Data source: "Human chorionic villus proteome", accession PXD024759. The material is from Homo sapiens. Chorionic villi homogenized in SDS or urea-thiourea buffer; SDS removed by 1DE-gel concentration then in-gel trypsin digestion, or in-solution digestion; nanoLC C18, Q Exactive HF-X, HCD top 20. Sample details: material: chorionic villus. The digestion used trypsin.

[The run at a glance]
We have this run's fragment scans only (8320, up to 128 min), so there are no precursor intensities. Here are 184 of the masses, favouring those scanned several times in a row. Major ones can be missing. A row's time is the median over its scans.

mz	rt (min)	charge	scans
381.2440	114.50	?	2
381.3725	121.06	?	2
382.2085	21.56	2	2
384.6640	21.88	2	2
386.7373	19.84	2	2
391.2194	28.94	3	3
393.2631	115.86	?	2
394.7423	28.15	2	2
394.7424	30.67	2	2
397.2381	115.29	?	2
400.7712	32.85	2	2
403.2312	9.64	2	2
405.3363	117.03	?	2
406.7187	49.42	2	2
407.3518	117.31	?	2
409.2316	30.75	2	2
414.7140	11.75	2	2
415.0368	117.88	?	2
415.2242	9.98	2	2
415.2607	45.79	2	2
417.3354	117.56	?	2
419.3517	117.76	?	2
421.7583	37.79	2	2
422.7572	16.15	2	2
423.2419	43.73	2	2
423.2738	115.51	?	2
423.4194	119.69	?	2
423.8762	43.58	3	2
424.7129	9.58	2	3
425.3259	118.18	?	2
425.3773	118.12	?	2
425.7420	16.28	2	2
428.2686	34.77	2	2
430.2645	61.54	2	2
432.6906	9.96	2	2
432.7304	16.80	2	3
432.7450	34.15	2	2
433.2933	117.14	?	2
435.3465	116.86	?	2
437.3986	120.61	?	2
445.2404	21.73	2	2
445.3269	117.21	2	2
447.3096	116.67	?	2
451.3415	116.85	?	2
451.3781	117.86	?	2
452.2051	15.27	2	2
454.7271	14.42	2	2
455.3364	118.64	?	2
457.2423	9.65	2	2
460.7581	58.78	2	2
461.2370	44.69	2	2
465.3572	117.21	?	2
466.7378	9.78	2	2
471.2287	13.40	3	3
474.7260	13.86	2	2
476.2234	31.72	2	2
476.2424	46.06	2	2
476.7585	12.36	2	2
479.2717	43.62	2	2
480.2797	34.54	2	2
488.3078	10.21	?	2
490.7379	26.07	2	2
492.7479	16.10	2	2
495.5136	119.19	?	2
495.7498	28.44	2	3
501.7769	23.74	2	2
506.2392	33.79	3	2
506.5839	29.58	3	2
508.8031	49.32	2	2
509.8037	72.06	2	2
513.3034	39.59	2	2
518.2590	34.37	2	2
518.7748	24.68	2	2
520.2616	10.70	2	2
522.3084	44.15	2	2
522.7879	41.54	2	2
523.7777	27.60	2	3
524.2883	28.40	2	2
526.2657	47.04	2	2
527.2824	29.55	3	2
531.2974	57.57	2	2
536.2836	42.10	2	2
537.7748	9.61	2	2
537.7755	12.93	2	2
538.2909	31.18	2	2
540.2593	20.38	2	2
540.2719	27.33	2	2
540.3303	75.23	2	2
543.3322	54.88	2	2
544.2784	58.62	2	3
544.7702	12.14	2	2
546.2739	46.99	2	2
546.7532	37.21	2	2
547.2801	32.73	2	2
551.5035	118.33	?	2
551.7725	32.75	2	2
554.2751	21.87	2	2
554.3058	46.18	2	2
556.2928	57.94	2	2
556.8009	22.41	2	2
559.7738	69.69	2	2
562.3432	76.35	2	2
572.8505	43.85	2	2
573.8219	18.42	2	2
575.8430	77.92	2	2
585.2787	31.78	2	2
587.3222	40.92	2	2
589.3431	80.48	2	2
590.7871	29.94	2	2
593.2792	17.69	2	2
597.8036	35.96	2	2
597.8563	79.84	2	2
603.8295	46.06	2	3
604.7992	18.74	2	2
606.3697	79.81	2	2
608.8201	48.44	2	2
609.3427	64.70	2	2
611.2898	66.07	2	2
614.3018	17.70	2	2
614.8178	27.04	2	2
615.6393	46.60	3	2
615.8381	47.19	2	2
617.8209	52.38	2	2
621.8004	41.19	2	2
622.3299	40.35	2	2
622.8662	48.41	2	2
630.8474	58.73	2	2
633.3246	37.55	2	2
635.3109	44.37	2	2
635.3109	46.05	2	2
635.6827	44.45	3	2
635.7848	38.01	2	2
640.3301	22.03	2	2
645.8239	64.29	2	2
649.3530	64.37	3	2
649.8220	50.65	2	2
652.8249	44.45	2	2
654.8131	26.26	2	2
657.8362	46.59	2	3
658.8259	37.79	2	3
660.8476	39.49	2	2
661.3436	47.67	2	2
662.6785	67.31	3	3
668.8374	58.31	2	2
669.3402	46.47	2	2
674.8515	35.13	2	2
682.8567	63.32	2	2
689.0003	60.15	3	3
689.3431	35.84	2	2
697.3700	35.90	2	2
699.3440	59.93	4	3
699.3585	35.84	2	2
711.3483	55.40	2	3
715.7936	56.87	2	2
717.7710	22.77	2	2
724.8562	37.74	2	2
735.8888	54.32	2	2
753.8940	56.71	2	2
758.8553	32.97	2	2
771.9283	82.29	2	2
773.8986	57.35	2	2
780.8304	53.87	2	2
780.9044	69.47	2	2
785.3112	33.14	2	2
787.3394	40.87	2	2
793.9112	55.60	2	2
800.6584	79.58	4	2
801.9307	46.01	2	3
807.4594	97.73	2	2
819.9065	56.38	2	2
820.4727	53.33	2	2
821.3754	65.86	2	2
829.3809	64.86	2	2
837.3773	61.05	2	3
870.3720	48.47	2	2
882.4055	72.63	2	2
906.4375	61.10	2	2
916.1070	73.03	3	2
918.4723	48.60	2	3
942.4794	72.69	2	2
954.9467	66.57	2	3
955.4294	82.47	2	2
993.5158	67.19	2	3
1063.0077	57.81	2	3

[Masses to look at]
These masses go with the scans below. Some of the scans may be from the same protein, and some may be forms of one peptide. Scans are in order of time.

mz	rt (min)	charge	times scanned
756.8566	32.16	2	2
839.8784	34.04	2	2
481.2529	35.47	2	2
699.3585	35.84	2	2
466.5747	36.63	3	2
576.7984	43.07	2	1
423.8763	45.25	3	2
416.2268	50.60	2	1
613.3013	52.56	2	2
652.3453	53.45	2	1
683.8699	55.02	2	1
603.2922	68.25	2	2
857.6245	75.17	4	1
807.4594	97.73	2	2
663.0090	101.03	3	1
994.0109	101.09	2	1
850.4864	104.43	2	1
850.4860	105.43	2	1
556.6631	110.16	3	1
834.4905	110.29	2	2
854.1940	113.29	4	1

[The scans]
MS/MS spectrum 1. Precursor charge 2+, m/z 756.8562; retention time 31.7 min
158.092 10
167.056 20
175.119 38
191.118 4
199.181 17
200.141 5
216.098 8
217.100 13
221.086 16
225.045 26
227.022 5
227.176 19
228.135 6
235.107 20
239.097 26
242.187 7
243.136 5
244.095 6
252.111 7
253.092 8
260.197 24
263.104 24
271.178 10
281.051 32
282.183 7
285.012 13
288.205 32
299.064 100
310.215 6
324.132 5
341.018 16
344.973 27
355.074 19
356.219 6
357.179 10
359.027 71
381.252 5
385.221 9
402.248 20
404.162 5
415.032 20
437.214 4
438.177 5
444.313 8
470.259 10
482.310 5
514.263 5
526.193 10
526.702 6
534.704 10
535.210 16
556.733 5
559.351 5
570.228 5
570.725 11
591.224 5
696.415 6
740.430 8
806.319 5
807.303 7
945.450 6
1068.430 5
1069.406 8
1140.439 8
Proposed peptide: FDTN[Deamidated]SHNHDALLK, probability 50%; else FDTNSHN[Deamidated]HDALLK, probability 50%
The site of the modification is ambiguous.
From: Chorionic somatomammotropin hormone 1 (CSH1, P0DML2) (or a close relative)
Identified fragments under the best match: 260.197 = y2, 444.313 = y4, 559.351 = y5, 696.415 = y6, 263.104 = b2, 1069.406 = b9, 535.210 = b9++, 1140.439 = b10, 570.725 = b10++, 242.187 = y2-H2O, 526.193 = b9-H2O++, 526.702 = b9-NH3++, 235.107 = a2

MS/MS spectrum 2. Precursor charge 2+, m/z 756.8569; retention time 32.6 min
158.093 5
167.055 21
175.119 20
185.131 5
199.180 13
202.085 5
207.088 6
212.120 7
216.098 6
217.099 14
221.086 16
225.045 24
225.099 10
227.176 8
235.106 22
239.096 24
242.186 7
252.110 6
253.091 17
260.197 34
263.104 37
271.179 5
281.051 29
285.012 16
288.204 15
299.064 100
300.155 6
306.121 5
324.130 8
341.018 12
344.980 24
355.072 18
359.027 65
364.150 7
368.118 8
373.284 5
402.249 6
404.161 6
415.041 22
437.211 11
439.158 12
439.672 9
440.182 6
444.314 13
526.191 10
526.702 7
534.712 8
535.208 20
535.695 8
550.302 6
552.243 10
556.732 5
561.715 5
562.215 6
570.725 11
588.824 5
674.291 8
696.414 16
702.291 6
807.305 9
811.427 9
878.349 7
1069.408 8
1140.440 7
Proposed peptide: FDTNSHN[Deamidated]HDALLK, probability 95%
From: Chorionic somatomammotropin hormone 1 (CSH1, P0DML2) (or a close relative)
Identified fragments: 260.197 = y2, 373.284 = y3, 444.314 = y4, 696.414 = y6, 811.427 = y7, 263.104 = b2, 364.150 = b3, 702.291 = b6, 1069.408 = b9, 535.208 = b9++, 1140.440 = b10, 570.725 = b10++, 242.186 = y2-H2O, 526.191 = b9-H2O++, 526.702 = b9-NH3++, 561.715 = b10-H2O++, 562.215 = b10-NH3++, 235.106 = a2, 674.291 = a6, 300.155 = int DAL, 324.130 = int HDA, 439.158 = int N[Deamidated]HDA

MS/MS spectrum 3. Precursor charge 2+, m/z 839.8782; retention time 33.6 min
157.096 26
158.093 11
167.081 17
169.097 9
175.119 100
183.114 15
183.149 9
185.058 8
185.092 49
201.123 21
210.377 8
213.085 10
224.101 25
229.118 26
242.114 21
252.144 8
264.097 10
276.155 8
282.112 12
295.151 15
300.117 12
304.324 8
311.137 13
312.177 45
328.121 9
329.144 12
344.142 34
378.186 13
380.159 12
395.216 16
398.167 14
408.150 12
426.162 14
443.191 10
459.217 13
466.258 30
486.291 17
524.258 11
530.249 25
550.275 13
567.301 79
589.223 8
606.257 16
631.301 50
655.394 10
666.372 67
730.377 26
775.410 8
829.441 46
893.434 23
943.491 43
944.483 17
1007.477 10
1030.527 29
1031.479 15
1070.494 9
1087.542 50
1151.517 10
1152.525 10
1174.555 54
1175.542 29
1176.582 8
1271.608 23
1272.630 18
Proposed peptide: LDDPSGSNYVTAM[Oxidation]HR, probability 99%
From: 17-beta-hydroxysteroid dehydrogenase type 1 (HSD17B1, P14061)
Identified fragments: 175.119 = y1, 312.177 = y2, 459.217 = y3, 530.249 = y4, 631.301 = y5, 730.377 = y6, 893.434 = y7, 1007.477 = y8, 1151.517 = y10, 229.118 = b2, 344.142 = b3, 158.093 = y1-NH3, 295.151 = y2-NH3, 395.216 = y3-CH4SO, 567.301 = y5-CH4SO, 666.372 = y6-CH4SO, 1174.555 = y11-CH4SO, 1271.608 = y12-CH4SO, 201.123 = a2, 224.101 = int PSG-H2O, 242.114 = int PSG, 300.117 = int DPS, 329.144 = int PSGS, 443.191 = int PSGSN, 606.257 = int PSGSNY, 1152.525 = y10 isotope

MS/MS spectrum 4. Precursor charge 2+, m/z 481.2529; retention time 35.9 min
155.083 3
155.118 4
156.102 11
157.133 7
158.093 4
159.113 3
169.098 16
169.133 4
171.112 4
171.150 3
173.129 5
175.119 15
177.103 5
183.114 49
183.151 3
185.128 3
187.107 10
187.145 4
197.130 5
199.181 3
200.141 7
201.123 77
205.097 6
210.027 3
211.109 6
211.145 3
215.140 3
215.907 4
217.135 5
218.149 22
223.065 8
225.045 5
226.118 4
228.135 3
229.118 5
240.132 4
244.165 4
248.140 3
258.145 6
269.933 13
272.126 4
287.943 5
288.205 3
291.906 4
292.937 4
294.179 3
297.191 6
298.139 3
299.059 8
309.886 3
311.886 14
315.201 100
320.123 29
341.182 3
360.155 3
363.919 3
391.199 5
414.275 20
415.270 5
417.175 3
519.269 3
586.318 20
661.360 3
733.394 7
Proposed peptide: EVFGDVPAK, probability 98%
From: 17-beta-hydroxysteroid dehydrogenase type 1 (HSD17B1, P14061)
Identified fragments: 218.149 = y2, 315.201 = y3, 414.275 = y4, 586.318 = y6, 733.394 = y7, 229.118 = b2, 200.141 = y2-H2O, 297.191 = y3-H2O, 211.109 = b2-H2O, 201.123 = a2, 169.098 = int PA, 169.133 = int VP-CO, 177.103 = int FG-CO, 197.130 = int VP, 205.097 = int FG, 272.126 = int GDV, 320.123 = int FGD

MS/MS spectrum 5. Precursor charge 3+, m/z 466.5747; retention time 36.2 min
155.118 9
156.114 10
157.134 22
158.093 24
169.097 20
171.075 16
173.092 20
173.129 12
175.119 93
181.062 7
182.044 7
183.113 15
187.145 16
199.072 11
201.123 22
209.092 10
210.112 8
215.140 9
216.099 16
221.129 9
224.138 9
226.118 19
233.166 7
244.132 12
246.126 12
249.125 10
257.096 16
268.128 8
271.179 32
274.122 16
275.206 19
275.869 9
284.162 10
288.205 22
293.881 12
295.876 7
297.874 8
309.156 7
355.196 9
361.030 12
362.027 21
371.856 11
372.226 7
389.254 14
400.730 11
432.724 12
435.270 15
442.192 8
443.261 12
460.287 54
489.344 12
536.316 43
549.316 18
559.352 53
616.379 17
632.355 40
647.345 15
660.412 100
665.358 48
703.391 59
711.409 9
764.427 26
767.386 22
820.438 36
Proposed peptide: KDM[Oxidation]DKVETFLR, probability 99%
From: Chorionic somatomammotropin hormone 1 (CSH1, P0DML2) (or a close relative)
Identified fragments: 175.119 = y1, 288.205 = y2, 435.270 = y3, 536.316 = y4, 665.358 = y5, 764.427 = y6, 244.132 = b2, 158.093 = y1-NH3, 271.179 = y2-NH3, 647.345 = y5-H2O, 226.118 = b2-H2O, 442.192 = b4-CH4SO

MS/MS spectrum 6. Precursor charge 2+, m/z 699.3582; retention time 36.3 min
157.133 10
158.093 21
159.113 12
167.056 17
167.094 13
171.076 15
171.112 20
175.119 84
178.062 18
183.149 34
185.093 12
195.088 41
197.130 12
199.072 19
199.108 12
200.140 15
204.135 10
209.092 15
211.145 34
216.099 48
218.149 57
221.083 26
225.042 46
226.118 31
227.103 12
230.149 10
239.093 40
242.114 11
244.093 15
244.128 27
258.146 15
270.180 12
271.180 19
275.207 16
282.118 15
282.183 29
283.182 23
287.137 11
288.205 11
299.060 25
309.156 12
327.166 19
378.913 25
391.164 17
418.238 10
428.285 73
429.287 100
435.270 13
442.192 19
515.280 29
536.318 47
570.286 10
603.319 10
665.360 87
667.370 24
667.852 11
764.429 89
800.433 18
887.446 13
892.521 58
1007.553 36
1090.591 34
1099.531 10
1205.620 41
Same neutral mass as scan 5, at another charge and at about the same time. Shared peaks include that scan's b2, y1, y2, y3, y4, y5 and y6.
Proposed peptide: KDM[Oxidation]DKVETFLR, probability 99%
From: Chorionic somatomammotropin hormone 1 (CSH1, P0DML2) (or a close relative)
Identified fragments: 175.119 = y1, 288.205 = y2, 435.270 = y3, 536.318 = y4, 665.360 = y5, 764.429 = y6, 892.521 = y7, 1007.553 = y8, 244.128 = b2, 391.164 = b3, 158.093 = y1-NH3, 271.180 = y2-NH3, 418.238 = y3-NH3, 1090.591 = y9-CH4SO, 1205.620 = y10-CH4SO, 226.118 = b2-H2O, 227.103 = b2-NH3, 327.166 = b3-CH4SO, 442.192 = b4-CH4SO, 570.286 = b5-CH4SO

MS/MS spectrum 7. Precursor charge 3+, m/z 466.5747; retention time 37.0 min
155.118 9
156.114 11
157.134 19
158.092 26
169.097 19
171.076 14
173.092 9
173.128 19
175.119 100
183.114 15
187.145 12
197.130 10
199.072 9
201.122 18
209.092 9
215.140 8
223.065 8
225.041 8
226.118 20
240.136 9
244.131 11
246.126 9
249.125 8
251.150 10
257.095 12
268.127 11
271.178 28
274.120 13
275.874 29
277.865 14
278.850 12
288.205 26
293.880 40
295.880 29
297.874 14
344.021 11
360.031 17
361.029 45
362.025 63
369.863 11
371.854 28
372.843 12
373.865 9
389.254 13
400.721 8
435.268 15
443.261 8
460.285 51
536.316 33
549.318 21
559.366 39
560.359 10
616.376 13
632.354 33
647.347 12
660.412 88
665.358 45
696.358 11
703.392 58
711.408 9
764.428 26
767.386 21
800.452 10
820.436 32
Same precursor as scan 5. Shared peaks include scan 5's b2, y1, y2, y3, y4, y5 and y6.
Proposed peptide: KDM[Oxidation]DKVETFLR, probability 99%
From: Chorionic somatomammotropin hormone 1 (CSH1, P0DML2) (or a close relative)
Identified fragments: 175.119 = y1, 288.205 = y2, 435.268 = y3, 536.316 = y4, 665.358 = y5, 764.428 = y6, 244.131 = b2, 158.092 = y1-NH3, 271.178 = y2-NH3, 647.347 = y5-H2O, 226.118 = b2-H2O

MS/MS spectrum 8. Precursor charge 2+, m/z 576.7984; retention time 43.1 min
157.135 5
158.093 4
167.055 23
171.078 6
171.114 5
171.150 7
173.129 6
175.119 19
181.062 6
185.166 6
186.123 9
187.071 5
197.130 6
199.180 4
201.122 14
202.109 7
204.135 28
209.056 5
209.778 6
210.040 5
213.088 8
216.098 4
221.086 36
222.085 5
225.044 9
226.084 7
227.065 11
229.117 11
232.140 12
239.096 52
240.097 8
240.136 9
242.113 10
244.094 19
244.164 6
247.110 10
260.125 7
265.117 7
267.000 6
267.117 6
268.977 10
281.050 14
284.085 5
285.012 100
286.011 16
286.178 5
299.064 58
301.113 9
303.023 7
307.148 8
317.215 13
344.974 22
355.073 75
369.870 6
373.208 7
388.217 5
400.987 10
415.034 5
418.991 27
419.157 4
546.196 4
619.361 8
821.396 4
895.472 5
Proposed peptide: DQGYSTALIGK, probability 90%
From: Steryl-sulfatase (STS, P08842)
Identified fragments: 204.135 = y2, 317.215 = y3, 244.094 = b2, 301.113 = b3, 186.123 = y2-H2O, 226.084 = b2-H2O, 227.065 = b2-NH3, 284.085 = b3-NH3, 216.098 = a2

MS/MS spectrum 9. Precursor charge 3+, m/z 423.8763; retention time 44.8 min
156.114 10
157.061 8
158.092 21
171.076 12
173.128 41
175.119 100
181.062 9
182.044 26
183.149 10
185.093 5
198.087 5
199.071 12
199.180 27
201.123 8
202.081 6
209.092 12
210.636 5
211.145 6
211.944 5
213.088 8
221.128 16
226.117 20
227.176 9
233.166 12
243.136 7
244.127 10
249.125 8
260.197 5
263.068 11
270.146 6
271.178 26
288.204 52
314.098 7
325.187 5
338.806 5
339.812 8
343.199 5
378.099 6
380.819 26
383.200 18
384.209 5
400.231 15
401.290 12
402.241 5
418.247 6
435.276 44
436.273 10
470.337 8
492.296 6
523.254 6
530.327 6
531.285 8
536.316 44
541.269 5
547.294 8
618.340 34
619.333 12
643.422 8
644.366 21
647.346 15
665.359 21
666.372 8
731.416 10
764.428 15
Against scan 6, the neutral mass is about 128.09 Da lighter. Shared peaks include scan 6's y1, y2, y3, y4, y5 and y6. Shifted by that mass: scan 6's b3 to 263.068 (b2 here).
Proposed peptide: DM[Oxidation]DKVETFLR, probability 99%
From: Chorionic somatomammotropin hormone 1 (CSH1, P0DML2) (or a close relative)
Identified fragments: 175.119 = y1, 288.204 = y2, 435.276 = y3, 536.316 = y4, 665.359 = y5, 764.428 = y6, 263.068 = b2, 378.099 = b3, 158.092 = y1-NH3, 271.178 = y2-NH3, 418.247 = y3-NH3, 647.346 = y5-H2O, 199.071 = b2-CH4SO, 314.098 = b3-CH4SO, 343.199 = int DKV

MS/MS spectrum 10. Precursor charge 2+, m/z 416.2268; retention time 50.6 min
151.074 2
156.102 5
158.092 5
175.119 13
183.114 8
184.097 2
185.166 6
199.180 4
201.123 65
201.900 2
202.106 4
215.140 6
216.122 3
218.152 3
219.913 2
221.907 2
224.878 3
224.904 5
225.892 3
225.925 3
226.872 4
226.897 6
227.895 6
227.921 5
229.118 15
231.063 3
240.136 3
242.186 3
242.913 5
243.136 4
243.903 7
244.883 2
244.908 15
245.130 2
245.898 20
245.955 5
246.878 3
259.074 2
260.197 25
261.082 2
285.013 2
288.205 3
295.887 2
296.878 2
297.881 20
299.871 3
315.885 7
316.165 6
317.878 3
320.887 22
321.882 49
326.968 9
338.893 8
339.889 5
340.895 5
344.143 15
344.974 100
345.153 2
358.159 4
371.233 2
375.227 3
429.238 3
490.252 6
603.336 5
Proposed peptide: DLIDDLK, probability 45%; else DLLDDLK, probability 45%
Mass alone cannot separate the I and L versions.
From: Annexin A5 (ANXA5, P08758) (or a close relative)
Identified fragments under the best match: 260.197 = y2, 375.227 = y3, 490.252 = y4, 603.336 = y5, 229.118 = b2, 242.186 = y2-H2O, 201.123 = a2, 344.143 = int IDD

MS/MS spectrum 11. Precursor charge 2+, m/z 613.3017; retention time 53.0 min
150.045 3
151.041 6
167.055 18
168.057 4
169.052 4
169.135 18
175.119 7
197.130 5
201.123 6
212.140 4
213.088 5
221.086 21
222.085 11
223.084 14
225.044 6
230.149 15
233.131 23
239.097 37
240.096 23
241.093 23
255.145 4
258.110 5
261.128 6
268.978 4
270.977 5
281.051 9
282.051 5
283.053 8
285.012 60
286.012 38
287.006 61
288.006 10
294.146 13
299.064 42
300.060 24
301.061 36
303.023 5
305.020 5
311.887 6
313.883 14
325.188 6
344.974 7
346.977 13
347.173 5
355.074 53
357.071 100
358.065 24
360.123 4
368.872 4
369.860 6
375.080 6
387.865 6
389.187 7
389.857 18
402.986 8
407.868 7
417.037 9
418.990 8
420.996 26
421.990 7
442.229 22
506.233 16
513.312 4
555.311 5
Proposed peptide: M[Oxidation]LQAFLPDM[Oxidation]K, probability 90%
From: 17-beta-hydroxysteroid dehydrogenase type 1 (HSD17B1, P14061)
Identified fragments: 294.146 = y2, 506.233 = y4, 261.128 = b2, 389.187 = b3, 230.149 = y2-CH4SO, 442.229 = y4-CH4SO, 555.311 = y5-CH4SO, 197.130 = b2-CH4SO, 325.188 = b3-CH4SO, 233.131 = a2

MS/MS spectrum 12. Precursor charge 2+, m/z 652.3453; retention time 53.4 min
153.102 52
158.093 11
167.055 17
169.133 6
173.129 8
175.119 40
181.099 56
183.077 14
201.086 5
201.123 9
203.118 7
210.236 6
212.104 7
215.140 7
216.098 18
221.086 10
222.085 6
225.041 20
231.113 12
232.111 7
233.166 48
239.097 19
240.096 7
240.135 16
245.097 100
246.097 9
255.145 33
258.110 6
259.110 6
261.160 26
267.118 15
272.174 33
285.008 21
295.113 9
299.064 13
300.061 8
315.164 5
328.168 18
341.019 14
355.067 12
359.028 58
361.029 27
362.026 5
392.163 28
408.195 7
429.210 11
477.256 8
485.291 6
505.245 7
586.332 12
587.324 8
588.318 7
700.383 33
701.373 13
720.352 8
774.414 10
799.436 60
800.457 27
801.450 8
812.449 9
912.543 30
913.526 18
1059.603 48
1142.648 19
Proposed peptide: PM[Oxidation]FIVNTNVPR, probability 99%
From: Macrophage migration inhibitory factor (MIF, P14174)
Identified fragments: 175.119 = y1, 272.174 = y2, 485.291 = y4, 586.332 = y5, 700.383 = y6, 799.436 = y7, 912.543 = y8, 1059.603 = y9, 245.097 = b2, 392.163 = b3, 505.245 = b4, 158.093 = y1-NH3, 255.145 = y2-NH3, 181.099 = b2-CH4SO, 328.168 = b3-CH4SO, 477.256 = a4, 429.210 = int VNTN

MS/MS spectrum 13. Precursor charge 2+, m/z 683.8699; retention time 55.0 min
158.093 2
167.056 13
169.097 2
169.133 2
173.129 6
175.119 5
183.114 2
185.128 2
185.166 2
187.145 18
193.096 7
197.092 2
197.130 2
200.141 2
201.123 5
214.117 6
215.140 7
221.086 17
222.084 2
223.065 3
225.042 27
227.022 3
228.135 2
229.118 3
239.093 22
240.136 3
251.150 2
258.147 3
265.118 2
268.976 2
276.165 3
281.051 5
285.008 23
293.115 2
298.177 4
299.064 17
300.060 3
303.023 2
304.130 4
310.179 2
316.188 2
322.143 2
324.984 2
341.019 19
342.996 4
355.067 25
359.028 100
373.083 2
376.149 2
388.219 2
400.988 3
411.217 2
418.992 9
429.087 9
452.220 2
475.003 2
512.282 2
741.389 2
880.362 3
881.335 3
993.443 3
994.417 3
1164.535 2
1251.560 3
Proposed peptide: VNLDALTQHLDK, probability 90%
From: sn-1-specific diacylglycerol lipase ABHD11 (ABHD11, Q8NFV4)
Identified fragments: 512.282 = y4, 741.389 = y6, 214.117 = b2, 197.092 = b2-NH3, 310.179 = b3-NH3

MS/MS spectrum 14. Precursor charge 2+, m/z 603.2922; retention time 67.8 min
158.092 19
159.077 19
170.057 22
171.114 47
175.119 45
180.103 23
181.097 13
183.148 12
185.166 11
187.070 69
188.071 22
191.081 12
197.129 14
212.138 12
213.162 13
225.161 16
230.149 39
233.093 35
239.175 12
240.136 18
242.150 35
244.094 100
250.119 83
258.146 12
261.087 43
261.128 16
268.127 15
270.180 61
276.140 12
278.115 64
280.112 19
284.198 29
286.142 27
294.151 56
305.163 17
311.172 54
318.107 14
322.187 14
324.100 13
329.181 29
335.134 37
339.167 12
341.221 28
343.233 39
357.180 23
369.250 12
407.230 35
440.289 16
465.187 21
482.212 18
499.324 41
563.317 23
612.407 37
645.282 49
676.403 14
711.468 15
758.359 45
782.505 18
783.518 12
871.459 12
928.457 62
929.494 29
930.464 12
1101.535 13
Proposed peptide: NYGLLYC[Carbamidomethyl]FR, probability 99%
From: Chorionic somatomammotropin hormone 1 (CSH1, P0DML2) (or a close relative)
Identified fragments: 175.119 = y1, 322.187 = y2, 482.212 = y3, 645.282 = y4, 758.359 = y5, 871.459 = y6, 928.457 = y7, 278.115 = b2, 335.134 = b3, 158.092 = y1-NH3, 305.163 = y2-NH3, 465.187 = y3-NH3, 261.087 = b2-NH3, 318.107 = b3-NH3, 250.119 = a2, 284.198 = int GLL
Likely interfering peptide: ADGLAVIGVLM[Oxidation]K, 2+, precursor 601.84. Ions: 187.070 = b2, 244.094 = b3, 407.230 = y3, 563.317 = y5, 676.403 = y6

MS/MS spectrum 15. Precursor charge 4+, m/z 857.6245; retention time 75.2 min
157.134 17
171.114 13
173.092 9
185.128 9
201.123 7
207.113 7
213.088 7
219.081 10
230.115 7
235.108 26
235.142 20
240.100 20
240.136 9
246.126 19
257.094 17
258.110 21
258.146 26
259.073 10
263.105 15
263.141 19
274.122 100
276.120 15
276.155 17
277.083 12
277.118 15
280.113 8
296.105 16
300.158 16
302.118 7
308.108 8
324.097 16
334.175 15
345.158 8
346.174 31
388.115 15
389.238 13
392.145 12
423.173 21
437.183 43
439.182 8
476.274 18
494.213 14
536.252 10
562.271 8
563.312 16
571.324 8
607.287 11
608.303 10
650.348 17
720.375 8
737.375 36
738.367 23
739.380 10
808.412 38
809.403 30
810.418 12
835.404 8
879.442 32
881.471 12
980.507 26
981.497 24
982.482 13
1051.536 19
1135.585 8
Proposed peptide: YSFLHDSQTSFC[Carbamidomethyl]FSDSIPTPSNM[Oxidation]EETQQK, probability 60%
From: Chorionic somatomammotropin hormone 1 (CSH1, P0DML2) (or a close relative), if the peptide is right
Identified fragments: 258.146 = y2-NH3
Likely interfering peptide: LC[Carbamidomethyl]YVALDFEQEM[Oxidation]ATAASSSSLEK, 3+, precursor 856.06. Ions: 274.122 = b2, 276.155 = y2, 389.238 = y3, 437.183 = b3, 476.274 = y4, 536.252 = b4, 607.287 = b5, 720.375 = b6, 835.404 = b7, 879.442 = y9

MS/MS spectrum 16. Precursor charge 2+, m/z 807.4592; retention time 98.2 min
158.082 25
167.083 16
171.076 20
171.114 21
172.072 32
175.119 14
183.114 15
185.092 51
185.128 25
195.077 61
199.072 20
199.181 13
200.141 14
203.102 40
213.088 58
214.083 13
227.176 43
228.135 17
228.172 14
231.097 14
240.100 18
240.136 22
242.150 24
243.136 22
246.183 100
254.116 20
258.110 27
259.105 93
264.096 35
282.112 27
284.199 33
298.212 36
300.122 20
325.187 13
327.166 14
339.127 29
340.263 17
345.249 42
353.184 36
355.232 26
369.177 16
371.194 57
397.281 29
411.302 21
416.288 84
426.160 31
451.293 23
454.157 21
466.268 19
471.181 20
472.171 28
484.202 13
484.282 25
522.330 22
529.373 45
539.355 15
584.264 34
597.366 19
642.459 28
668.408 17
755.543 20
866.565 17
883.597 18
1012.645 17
Proposed peptide: ETSGNLEQLLLAVVK, probability 99%
From: Annexin A5 (ANXA5, P08758)
Identified fragments: 246.183 = y2, 345.249 = y3, 416.288 = y4, 529.373 = y5, 642.459 = y6, 755.543 = y7, 883.597 = y8, 1012.645 = y9, 231.097 = b2, 228.172 = y2-H2O, 866.565 = y8-NH3, 213.088 = b2-H2O, 300.122 = b3-H2O, 471.181 = b5-H2O, 472.171 = b5-NH3, 584.264 = b6-H2O, 203.102 = a2, 259.105 = int SGN, 284.199 = int LAV, 298.212 = int LLA, 340.263 = int LLL, 353.184 = int LEQ-H2O, 371.194 = int LEQ, 397.281 = int LLAV, 411.302 = int LLLA, 484.282 = int LEQL

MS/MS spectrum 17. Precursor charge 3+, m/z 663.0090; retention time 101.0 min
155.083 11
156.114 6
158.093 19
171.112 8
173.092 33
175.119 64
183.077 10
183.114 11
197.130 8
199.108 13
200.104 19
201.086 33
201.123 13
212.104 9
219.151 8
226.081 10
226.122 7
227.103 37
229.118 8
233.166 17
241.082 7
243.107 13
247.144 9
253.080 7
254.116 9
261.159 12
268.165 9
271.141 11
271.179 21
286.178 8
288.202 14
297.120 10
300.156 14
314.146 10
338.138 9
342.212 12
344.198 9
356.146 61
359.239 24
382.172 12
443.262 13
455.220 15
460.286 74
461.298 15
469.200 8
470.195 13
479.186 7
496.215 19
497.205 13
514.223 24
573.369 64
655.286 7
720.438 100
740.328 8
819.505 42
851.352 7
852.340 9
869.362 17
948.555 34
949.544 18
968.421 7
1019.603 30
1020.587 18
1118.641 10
Proposed peptide: EAAQNPEEVAEVFLTALR, probability 99%
From: 17-beta-hydroxysteroid dehydrogenase type 1 (HSD17B1, P14061)
Identified fragments: 175.119 = y1, 288.202 = y2, 359.239 = y3, 460.286 = y4, 573.369 = y5, 720.438 = y6, 819.505 = y7, 948.555 = y8, 1118.641 = y10, 201.086 = b2, 514.223 = b5, 740.328 = b7, 869.362 = b8, 968.421 = b9, 158.093 = y1-NH3, 271.179 = y2-NH3, 342.212 = y3-NH3, 443.262 = y4-NH3, 183.077 = b2-H2O, 254.116 = b3-H2O, 382.172 = b4-H2O, 496.215 = b5-H2O, 851.352 = b8-H2O, 852.340 = b8-NH3, 173.092 = a2, 171.112 = int VA, 199.108 = int PE-CO, 200.104 = int AQ, 201.123 = int EV-CO, 212.104 = int NP, 227.103 = int PE, 229.118 = int EV, 233.166 = int FL-CO, 243.107 = int QN, 247.144 = int VF, 261.159 = int FL, 271.141 = int AAQ, 300.156 = int EVA, 314.146 = int AQN, 356.146 = int PEE, 469.200 = int QNPE

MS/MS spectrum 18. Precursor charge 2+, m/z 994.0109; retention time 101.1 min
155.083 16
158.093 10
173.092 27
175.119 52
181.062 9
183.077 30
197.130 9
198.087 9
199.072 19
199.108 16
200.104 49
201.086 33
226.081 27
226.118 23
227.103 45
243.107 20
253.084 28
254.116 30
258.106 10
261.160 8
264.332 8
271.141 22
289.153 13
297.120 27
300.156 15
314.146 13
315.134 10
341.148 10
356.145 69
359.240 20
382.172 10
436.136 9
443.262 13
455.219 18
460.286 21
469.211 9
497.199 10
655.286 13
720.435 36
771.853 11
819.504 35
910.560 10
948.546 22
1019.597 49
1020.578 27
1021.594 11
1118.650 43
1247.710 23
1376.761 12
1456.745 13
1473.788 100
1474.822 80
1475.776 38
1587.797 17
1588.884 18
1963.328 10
Same neutral mass as scan 17, at another charge and at about the same time. Shared peaks include scan 17's b2, y1, y3, y4, y6, y7, y8 and y10.
Proposed peptide: EAAQNPEEVAEVFLTALR, probability 99%
From: 17-beta-hydroxysteroid dehydrogenase type 1 (HSD17B1, P14061)
Identified fragments: 175.119 = y1, 359.240 = y3, 460.286 = y4, 720.435 = y6, 819.504 = y7, 948.546 = y8, 1019.597 = y9, 1118.650 = y10, 1247.710 = y11, 1473.788 = y13, 201.086 = b2, 158.093 = y1-NH3, 443.262 = y4-NH3, 1456.745 = y13-NH3, 183.077 = b2-H2O, 254.116 = b3-H2O, 382.172 = b4-H2O, 497.199 = b5-NH3, 173.092 = a2, 199.108 = int PE-CO, 200.104 = int AQ, 227.103 = int PE, 243.107 = int QN, 261.160 = int FL, 271.141 = int AAQ, 300.156 = int EVA, 314.146 = int AQN, 356.145 = int PEE, 655.286 = int PEEVAE

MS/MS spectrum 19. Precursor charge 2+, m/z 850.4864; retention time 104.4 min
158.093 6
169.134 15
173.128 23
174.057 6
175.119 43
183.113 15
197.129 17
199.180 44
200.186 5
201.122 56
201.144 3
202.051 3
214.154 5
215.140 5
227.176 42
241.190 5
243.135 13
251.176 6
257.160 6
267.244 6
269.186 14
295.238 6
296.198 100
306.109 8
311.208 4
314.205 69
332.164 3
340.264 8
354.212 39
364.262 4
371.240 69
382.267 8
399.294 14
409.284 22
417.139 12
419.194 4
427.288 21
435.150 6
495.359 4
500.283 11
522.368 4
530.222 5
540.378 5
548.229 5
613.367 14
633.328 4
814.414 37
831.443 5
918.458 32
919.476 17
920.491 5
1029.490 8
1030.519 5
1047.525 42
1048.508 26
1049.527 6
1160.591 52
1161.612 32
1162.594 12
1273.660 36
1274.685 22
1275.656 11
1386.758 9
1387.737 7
Proposed peptide: ISLLLIESW[Dioxidation]LEPVR, probability 90%
From: Chorionic somatomammotropin hormone 1 (CSH1, P0DML2) (or a close relative)
Identified fragments: 175.119 = y1, 371.240 = y3, 500.283 = y4, 613.367 = y5, 831.443 = y6, 918.458 = y7, 1047.525 = y8, 1160.591 = y9, 1273.660 = y10, 1386.758 = y11, 201.122 = b2, 314.205 = b3, 427.288 = b4, 540.378 = b5, 158.093 = y1-NH3, 257.160 = y2-NH3, 354.212 = y3-NH3, 814.414 = y6-NH3, 1029.490 = y8-H2O, 183.113 = b2-H2O, 296.198 = b3-H2O, 409.284 = b4-H2O, 522.368 = b5-H2O, 173.128 = a2, 399.294 = a4, 169.134 = int PV-CO, 197.129 = int PV, 199.180 = int LL-CO, 215.140 = int IE-CO, 227.176 = int LL, 243.135 = int IE, 306.109 = int SW[Dioxidation], 417.139 = int ESW[Dioxidation]-H2O, 419.194 = int SW[Dioxidation]L, 435.150 = int ESW[Dioxidation]

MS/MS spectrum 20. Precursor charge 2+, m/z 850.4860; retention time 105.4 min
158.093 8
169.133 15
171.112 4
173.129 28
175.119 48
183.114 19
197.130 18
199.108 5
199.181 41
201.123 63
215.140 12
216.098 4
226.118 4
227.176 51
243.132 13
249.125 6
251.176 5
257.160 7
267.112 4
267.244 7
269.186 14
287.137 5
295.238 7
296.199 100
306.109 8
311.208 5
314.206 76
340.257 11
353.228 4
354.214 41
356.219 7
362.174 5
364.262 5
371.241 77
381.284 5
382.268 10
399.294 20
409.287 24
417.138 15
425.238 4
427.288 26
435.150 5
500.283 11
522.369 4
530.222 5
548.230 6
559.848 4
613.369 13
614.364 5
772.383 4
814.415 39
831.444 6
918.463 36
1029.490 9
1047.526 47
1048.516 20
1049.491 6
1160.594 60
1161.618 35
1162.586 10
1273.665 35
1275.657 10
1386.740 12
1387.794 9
Same precursor as scan 19. Recurring here: that scan's y4, y5, y6, y7, y8, y9, y10 and y11.
Proposed peptide: ISLLLIESW[Dioxidation]LEPVR, probability 90%
From: Chorionic somatomammotropin hormone 1 (CSH1, P0DML2) (or a close relative)
Identified fragments: 175.119 = y1, 371.241 = y3, 500.283 = y4, 613.369 = y5, 831.444 = y6, 918.463 = y7, 1047.526 = y8, 1160.594 = y9, 1273.665 = y10, 1386.740 = y11, 201.123 = b2, 314.206 = b3, 427.288 = b4, 158.093 = y1-NH3, 257.160 = y2-NH3, 353.228 = y3-H2O, 354.214 = y3-NH3, 814.415 = y6-NH3, 1029.490 = y8-H2O, 183.114 = b2-H2O, 296.199 = b3-H2O, 409.287 = b4-H2O, 522.369 = b5-H2O, 173.129 = a2, 399.294 = a4, 169.133 = int PV-CO, 197.130 = int PV, 199.181 = int LL-CO, 215.140 = int IE-CO, 227.176 = int LL, 243.132 = int IE, 306.109 = int SW[Dioxidation], 340.257 = int LLL, 356.219 = int LIE, 417.138 = int ESW[Dioxidation]-H2O, 435.150 = int ESW[Dioxidation]

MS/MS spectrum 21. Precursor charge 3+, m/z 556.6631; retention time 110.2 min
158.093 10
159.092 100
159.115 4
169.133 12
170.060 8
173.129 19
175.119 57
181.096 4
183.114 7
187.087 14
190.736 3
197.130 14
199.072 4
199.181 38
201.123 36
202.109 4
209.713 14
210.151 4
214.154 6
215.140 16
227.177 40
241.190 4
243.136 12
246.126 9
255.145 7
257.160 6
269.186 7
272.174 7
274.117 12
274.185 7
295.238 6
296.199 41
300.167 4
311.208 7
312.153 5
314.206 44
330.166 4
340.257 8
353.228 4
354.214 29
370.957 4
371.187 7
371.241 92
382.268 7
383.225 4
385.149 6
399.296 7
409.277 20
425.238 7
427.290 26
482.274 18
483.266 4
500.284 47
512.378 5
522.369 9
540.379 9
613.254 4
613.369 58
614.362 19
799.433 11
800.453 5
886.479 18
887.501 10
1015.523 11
Relative to scan 20, the neutral mass is about 31.99 Da lighter. Recurring here: scan 20's b2, b3, b4, y1, y3, y4 and y5. Shifted by that mass: scan 20's y7 to 886.479, y8 to 1015.523.
Proposed peptide: ISLLLIESWLEPVR, probability 99%
From: Chorionic somatomammotropin hormone 1 (CSH1, P0DML2) (or a close relative)
Identified fragments: 175.119 = y1, 274.185 = y2, 371.241 = y3, 500.284 = y4, 613.369 = y5, 799.433 = y6, 886.479 = y7, 1015.523 = y8, 201.123 = b2, 314.206 = b3, 427.290 = b4, 540.379 = b5, 158.093 = y1-NH3, 257.160 = y2-NH3, 353.228 = y3-H2O, 354.214 = y3-NH3, 482.274 = y4-H2O, 483.266 = y4-NH3, 183.114 = b2-H2O, 296.199 = b3-H2O, 409.277 = b4-H2O, 522.369 = b5-H2O, 173.129 = a2, 399.296 = a4, 512.378 = a5, 169.133 = int PV-CO, 197.130 = int PV, 199.181 = int LL-CO, 215.140 = int IE-CO, 227.177 = int LL, 243.136 = int IE, 246.126 = int SW-CO, 274.117 = int SW, 312.153 = int IES-H2O, 330.166 = int IES, 159.092 = imm W

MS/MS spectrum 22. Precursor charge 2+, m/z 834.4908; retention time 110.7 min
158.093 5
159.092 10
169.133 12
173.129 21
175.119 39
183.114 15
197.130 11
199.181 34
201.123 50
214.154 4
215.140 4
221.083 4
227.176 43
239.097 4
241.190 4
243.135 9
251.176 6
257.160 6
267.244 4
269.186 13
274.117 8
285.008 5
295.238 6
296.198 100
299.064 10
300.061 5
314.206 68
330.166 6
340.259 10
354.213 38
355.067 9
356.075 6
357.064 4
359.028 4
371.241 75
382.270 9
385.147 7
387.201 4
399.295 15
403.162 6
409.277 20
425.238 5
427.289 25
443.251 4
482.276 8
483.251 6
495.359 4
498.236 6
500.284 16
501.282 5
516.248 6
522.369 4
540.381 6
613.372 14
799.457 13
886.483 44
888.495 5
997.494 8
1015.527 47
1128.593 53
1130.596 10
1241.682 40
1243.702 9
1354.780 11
Same neutral mass as scan 21, at another charge. The peaks in common include that scan's b4, b5, y1, y3, y4, y5, y7 and y8.
Proposed peptide: ISLLLIESWLEPVR, probability 99%
From: Chorionic somatomammotropin hormone 1 (CSH1, P0DML2) (or a close relative)
Identified fragments: 175.119 = y1, 371.241 = y3, 500.284 = y4, 613.372 = y5, 799.457 = y6, 886.483 = y7, 1015.527 = y8, 1128.593 = y9, 1241.682 = y10, 1354.780 = y11, 201.123 = b2, 314.206 = b3, 427.289 = b4, 540.381 = b5, 158.093 = y1-NH3, 257.160 = y2-NH3, 354.213 = y3-NH3, 482.276 = y4-H2O, 483.251 = y4-NH3, 997.494 = y8-H2O, 183.114 = b2-H2O, 296.198 = b3-H2O, 409.277 = b4-H2O, 522.369 = b5-H2O, 173.129 = a2, 399.295 = a4, 169.133 = int PV-CO, 197.130 = int PV, 199.181 = int LL-CO, 215.140 = int IE-CO, 227.176 = int LL, 243.135 = int IE, 274.117 = int SW, 330.166 = int IES, 340.259 = int LLL, 387.201 = int SWL, 403.162 = int ESW, 443.251 = int LIES, 516.248 = int IESW, 159.092 = imm W

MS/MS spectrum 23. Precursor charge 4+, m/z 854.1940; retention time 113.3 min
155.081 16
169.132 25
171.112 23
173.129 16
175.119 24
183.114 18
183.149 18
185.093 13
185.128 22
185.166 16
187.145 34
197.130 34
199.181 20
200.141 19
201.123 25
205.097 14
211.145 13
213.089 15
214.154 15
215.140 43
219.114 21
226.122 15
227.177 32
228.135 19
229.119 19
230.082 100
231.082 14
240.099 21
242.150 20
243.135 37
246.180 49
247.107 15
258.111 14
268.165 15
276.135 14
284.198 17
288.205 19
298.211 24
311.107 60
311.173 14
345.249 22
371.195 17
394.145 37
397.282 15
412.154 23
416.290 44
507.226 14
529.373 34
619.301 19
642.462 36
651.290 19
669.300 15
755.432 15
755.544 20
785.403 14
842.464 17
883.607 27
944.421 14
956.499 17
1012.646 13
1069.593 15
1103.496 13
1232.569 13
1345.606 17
Compared with scan 16, the neutral mass is about 1799.84 Da heavier. Shared peaks include scan 16's y2, y3, y4, y5, y6, y7, y8 and y9.
Proposed peptide: YM[Oxidation]TISGFQIEETIDRETSGNLEQLLLAVVK, probability 90%
From: Annexin A5 (ANXA5, P08758)
Identified fragments: 246.180 = y2, 345.249 = y3, 173.129 = y3++, 416.290 = y4, 529.373 = y5, 642.462 = y6, 755.544 = y7, 883.607 = y8, 1012.646 = y9, 311.107 = b2, 412.154 = b3, 669.300 = b6, 944.421 = b8, 247.107 = b2-CH4SO, 394.145 = b3-H2O, 507.226 = b4-H2O, 651.290 = b6-H2O, 284.198 = int LAV, 371.195 = int QIE, 397.282 = int LLAV

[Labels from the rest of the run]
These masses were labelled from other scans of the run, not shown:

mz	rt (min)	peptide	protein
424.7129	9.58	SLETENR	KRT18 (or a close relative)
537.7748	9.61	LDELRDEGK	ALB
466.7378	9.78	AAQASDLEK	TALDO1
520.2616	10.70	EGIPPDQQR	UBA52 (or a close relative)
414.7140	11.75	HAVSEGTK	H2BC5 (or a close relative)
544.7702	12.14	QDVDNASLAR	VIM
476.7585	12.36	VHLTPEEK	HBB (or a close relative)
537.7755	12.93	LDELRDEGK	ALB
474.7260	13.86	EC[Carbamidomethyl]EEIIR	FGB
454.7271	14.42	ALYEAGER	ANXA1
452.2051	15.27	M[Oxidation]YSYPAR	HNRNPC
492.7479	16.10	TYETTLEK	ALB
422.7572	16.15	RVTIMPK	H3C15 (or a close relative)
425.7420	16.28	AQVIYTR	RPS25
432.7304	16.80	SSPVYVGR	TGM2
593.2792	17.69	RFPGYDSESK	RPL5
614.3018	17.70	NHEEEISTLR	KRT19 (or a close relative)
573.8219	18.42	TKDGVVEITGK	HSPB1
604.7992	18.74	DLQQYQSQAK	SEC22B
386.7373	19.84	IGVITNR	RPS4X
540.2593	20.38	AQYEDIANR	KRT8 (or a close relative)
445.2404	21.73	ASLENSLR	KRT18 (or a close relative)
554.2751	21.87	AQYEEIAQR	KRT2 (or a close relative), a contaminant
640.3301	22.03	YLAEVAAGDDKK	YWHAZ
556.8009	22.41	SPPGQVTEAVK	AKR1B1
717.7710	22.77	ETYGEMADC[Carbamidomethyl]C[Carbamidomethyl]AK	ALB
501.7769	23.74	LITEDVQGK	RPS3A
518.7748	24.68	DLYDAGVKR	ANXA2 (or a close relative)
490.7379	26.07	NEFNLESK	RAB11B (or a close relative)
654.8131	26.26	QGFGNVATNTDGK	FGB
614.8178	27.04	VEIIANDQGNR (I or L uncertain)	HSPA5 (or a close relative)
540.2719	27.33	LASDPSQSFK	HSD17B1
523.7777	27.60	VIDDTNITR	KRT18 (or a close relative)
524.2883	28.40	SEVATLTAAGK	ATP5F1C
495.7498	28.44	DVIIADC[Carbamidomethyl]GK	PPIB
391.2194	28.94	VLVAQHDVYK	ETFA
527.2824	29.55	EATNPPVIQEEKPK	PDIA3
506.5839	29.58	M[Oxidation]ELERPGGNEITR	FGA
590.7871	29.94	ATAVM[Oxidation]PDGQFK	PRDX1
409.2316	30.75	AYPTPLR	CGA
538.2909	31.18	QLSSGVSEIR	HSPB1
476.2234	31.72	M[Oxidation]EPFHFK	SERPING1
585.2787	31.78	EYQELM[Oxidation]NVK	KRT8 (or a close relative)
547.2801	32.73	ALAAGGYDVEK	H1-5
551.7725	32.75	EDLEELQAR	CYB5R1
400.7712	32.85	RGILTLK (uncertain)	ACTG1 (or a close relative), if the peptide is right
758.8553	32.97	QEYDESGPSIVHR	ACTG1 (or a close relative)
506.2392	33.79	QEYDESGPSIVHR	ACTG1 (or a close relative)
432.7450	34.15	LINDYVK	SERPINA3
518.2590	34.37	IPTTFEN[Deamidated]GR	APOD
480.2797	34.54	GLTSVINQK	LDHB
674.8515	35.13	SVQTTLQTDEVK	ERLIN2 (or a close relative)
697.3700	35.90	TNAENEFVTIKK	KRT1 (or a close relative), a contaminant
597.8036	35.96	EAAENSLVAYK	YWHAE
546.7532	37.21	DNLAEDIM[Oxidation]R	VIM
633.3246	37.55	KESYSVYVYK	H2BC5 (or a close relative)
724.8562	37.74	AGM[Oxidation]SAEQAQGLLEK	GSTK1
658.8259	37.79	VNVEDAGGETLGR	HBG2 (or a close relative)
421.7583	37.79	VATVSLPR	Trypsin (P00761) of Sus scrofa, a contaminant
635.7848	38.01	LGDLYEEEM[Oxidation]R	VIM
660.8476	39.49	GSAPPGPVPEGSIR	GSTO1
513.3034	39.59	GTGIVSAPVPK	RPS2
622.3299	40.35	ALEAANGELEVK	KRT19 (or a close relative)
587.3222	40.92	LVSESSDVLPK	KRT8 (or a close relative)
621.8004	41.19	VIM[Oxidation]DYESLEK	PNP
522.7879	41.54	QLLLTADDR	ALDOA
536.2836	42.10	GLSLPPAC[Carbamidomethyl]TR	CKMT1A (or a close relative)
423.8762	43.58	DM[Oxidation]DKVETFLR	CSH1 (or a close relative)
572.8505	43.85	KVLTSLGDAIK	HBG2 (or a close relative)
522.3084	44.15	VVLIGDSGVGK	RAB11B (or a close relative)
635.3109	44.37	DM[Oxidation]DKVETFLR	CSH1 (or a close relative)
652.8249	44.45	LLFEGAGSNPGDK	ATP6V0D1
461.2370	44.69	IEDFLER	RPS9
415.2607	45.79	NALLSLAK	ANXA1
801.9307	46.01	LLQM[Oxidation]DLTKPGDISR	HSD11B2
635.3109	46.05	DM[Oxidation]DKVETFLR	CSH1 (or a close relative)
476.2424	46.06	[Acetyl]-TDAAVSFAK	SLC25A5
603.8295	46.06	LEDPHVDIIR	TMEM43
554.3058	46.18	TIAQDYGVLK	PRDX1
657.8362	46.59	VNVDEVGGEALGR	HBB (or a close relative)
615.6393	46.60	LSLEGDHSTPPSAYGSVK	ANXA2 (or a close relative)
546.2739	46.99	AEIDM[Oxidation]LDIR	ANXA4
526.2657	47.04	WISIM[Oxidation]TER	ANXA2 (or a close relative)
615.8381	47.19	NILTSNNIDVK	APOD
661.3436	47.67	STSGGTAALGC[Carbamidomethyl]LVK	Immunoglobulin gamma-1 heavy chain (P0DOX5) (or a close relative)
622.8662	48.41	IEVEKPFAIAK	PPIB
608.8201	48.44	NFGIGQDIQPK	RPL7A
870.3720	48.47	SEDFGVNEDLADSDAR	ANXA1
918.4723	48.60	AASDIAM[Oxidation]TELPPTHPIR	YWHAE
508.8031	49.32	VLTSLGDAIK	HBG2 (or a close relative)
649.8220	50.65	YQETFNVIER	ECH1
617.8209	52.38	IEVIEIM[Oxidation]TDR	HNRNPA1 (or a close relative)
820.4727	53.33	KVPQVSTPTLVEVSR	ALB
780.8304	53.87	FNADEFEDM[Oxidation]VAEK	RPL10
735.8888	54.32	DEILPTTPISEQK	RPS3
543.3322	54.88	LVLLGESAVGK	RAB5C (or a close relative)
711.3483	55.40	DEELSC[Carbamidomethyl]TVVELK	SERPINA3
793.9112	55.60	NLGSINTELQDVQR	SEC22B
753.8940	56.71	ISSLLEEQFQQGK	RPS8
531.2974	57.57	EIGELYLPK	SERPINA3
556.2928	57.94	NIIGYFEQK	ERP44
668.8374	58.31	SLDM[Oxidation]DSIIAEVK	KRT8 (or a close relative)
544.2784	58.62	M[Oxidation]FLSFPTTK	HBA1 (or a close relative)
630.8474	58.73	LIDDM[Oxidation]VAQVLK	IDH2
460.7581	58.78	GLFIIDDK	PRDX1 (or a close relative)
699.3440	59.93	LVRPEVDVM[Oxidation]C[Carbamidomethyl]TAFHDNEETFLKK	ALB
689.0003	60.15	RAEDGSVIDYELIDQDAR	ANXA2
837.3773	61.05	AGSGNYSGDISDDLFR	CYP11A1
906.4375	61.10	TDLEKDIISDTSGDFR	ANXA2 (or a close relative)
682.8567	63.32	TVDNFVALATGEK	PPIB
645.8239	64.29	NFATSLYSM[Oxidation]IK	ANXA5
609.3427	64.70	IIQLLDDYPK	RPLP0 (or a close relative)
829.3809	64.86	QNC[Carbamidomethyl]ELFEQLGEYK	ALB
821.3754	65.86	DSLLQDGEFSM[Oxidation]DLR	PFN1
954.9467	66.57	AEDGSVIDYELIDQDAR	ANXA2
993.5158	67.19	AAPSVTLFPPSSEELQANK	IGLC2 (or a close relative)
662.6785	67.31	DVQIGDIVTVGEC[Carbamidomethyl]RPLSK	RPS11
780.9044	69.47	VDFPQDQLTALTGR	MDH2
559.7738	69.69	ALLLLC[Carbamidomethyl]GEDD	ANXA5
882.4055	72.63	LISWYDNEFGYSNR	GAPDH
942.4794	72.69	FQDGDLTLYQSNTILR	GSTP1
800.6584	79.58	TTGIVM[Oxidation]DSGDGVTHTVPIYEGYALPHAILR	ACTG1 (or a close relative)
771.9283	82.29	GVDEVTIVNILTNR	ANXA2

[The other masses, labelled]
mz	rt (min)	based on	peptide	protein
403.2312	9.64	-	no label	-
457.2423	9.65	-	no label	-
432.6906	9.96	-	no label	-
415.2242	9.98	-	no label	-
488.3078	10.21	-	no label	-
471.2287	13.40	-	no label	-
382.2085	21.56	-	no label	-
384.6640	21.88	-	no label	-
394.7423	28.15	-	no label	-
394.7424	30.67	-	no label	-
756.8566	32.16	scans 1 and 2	FDTNSHN[Deamidated]HDALLK	CSH1 (or a close relative)
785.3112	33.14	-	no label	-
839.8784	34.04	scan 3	LDDPSGSNYVTAM[Oxidation]HR	HSD17B1
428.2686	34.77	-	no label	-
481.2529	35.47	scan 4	EVFGDVPAK	HSD17B1
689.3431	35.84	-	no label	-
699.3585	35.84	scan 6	KDM[Oxidation]DKVETFLR	CSH1 (or a close relative)
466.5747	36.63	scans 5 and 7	KDM[Oxidation]DKVETFLR	CSH1 (or a close relative)
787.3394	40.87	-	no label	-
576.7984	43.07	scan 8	DQGYSTALIGK	STS
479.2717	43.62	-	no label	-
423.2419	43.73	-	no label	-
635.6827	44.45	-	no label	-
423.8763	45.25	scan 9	DM[Oxidation]DKVETFLR	CSH1 (or a close relative)
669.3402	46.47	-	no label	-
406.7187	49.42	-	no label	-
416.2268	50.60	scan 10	DLIDDLK (I or L uncertain)	ANXA5 (or a close relative)
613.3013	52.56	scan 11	M[Oxidation]LQAFLPDM[Oxidation]K	HSD17B1
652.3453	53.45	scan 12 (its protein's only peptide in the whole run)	PM[Oxidation]FIVNTNVPR	MIF (rests on one peptide)
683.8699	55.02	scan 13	VNLDALTQHLDK	ABHD11
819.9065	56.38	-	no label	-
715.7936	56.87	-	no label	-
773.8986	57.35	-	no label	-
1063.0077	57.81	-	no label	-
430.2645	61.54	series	likely a PEG-type polymer or detergent, in a series with steps of C2H4O	-
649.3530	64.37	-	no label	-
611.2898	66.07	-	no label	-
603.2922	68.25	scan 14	NYGLLYC[Carbamidomethyl]FR	CSH1 (or a close relative)
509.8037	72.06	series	likely a PEG-type polymer or detergent, in a series with steps of C2H4O	-
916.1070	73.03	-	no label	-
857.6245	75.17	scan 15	YSFLHDSQTSFC[Carbamidomethyl]FSDSIPTPSNM[Oxidation]EETQQK (uncertain)	CSH1 (or a close relative), if the peptide is right
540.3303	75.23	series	likely a PEG-type polymer or detergent, in a series with steps of C2H4O	-
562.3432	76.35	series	likely a PEG-type polymer or detergent, in a series with steps of C2H4O	-
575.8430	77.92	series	likely a PEG-type polymer or detergent, in a series with steps of C2H4O	-
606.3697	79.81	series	likely a PEG-type polymer or detergent, in a series with steps of C2H4O	-
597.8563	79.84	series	likely a PEG-type polymer or detergent, in a series with steps of C2H4O	-
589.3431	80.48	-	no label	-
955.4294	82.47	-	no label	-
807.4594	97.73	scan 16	ETSGNLEQLLLAVVK	ANXA5
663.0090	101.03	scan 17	EAAQNPEEVAEVFLTALR	HSD17B1
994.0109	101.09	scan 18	EAAQNPEEVAEVFLTALR	HSD17B1
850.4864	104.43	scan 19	ISLLLIESW[Dioxidation]LEPVR	CSH1 (or a close relative)
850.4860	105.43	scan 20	ISLLLIESW[Dioxidation]LEPVR	CSH1 (or a close relative)
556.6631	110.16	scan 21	ISLLLIESWLEPVR	CSH1 (or a close relative)
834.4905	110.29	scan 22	ISLLLIESWLEPVR	CSH1 (or a close relative)
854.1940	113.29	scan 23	YM[Oxidation]TISGFQIEETIDRETSGNLEQLLLAVVK	ANXA5
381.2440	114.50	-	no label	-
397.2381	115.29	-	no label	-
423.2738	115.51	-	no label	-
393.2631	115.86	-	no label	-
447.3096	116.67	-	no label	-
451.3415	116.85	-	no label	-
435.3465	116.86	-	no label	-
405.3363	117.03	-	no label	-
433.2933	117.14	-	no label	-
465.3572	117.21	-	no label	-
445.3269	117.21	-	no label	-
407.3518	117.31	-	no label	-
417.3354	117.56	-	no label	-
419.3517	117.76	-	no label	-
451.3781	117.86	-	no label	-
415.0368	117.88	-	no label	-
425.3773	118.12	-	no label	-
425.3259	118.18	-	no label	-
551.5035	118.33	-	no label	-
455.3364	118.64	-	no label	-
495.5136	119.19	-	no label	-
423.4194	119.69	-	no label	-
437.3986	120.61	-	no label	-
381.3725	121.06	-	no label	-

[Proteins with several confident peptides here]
- Scans 1, 2, 5, 6, 7, 9, 14, 19, 20, 21 and 22: 5 peptides of Chorionic somatomammotropin hormone 1 (CSH1, P0DML2). These scans cover residues 104-117 and 172-204 of its 217 residues. Each could also come from a close relative. Scan 15 may belong here too.
- Scans 3, 4, 11, 17 and 18: 4 peptides of 17-beta-hydroxysteroid dehydrogenase type 1 (HSD17B1, P14061). These scans cover residues 122-131, 229-246 and 268-291 of its 328 residues.
- Scans 10, 16 and 23: 3 peptides of Annexin A5 (ANXA5, P08758). These scans cover residues 64-70 and 213-242 of its 320 residues. 1 of the peptides could also come from a close relative.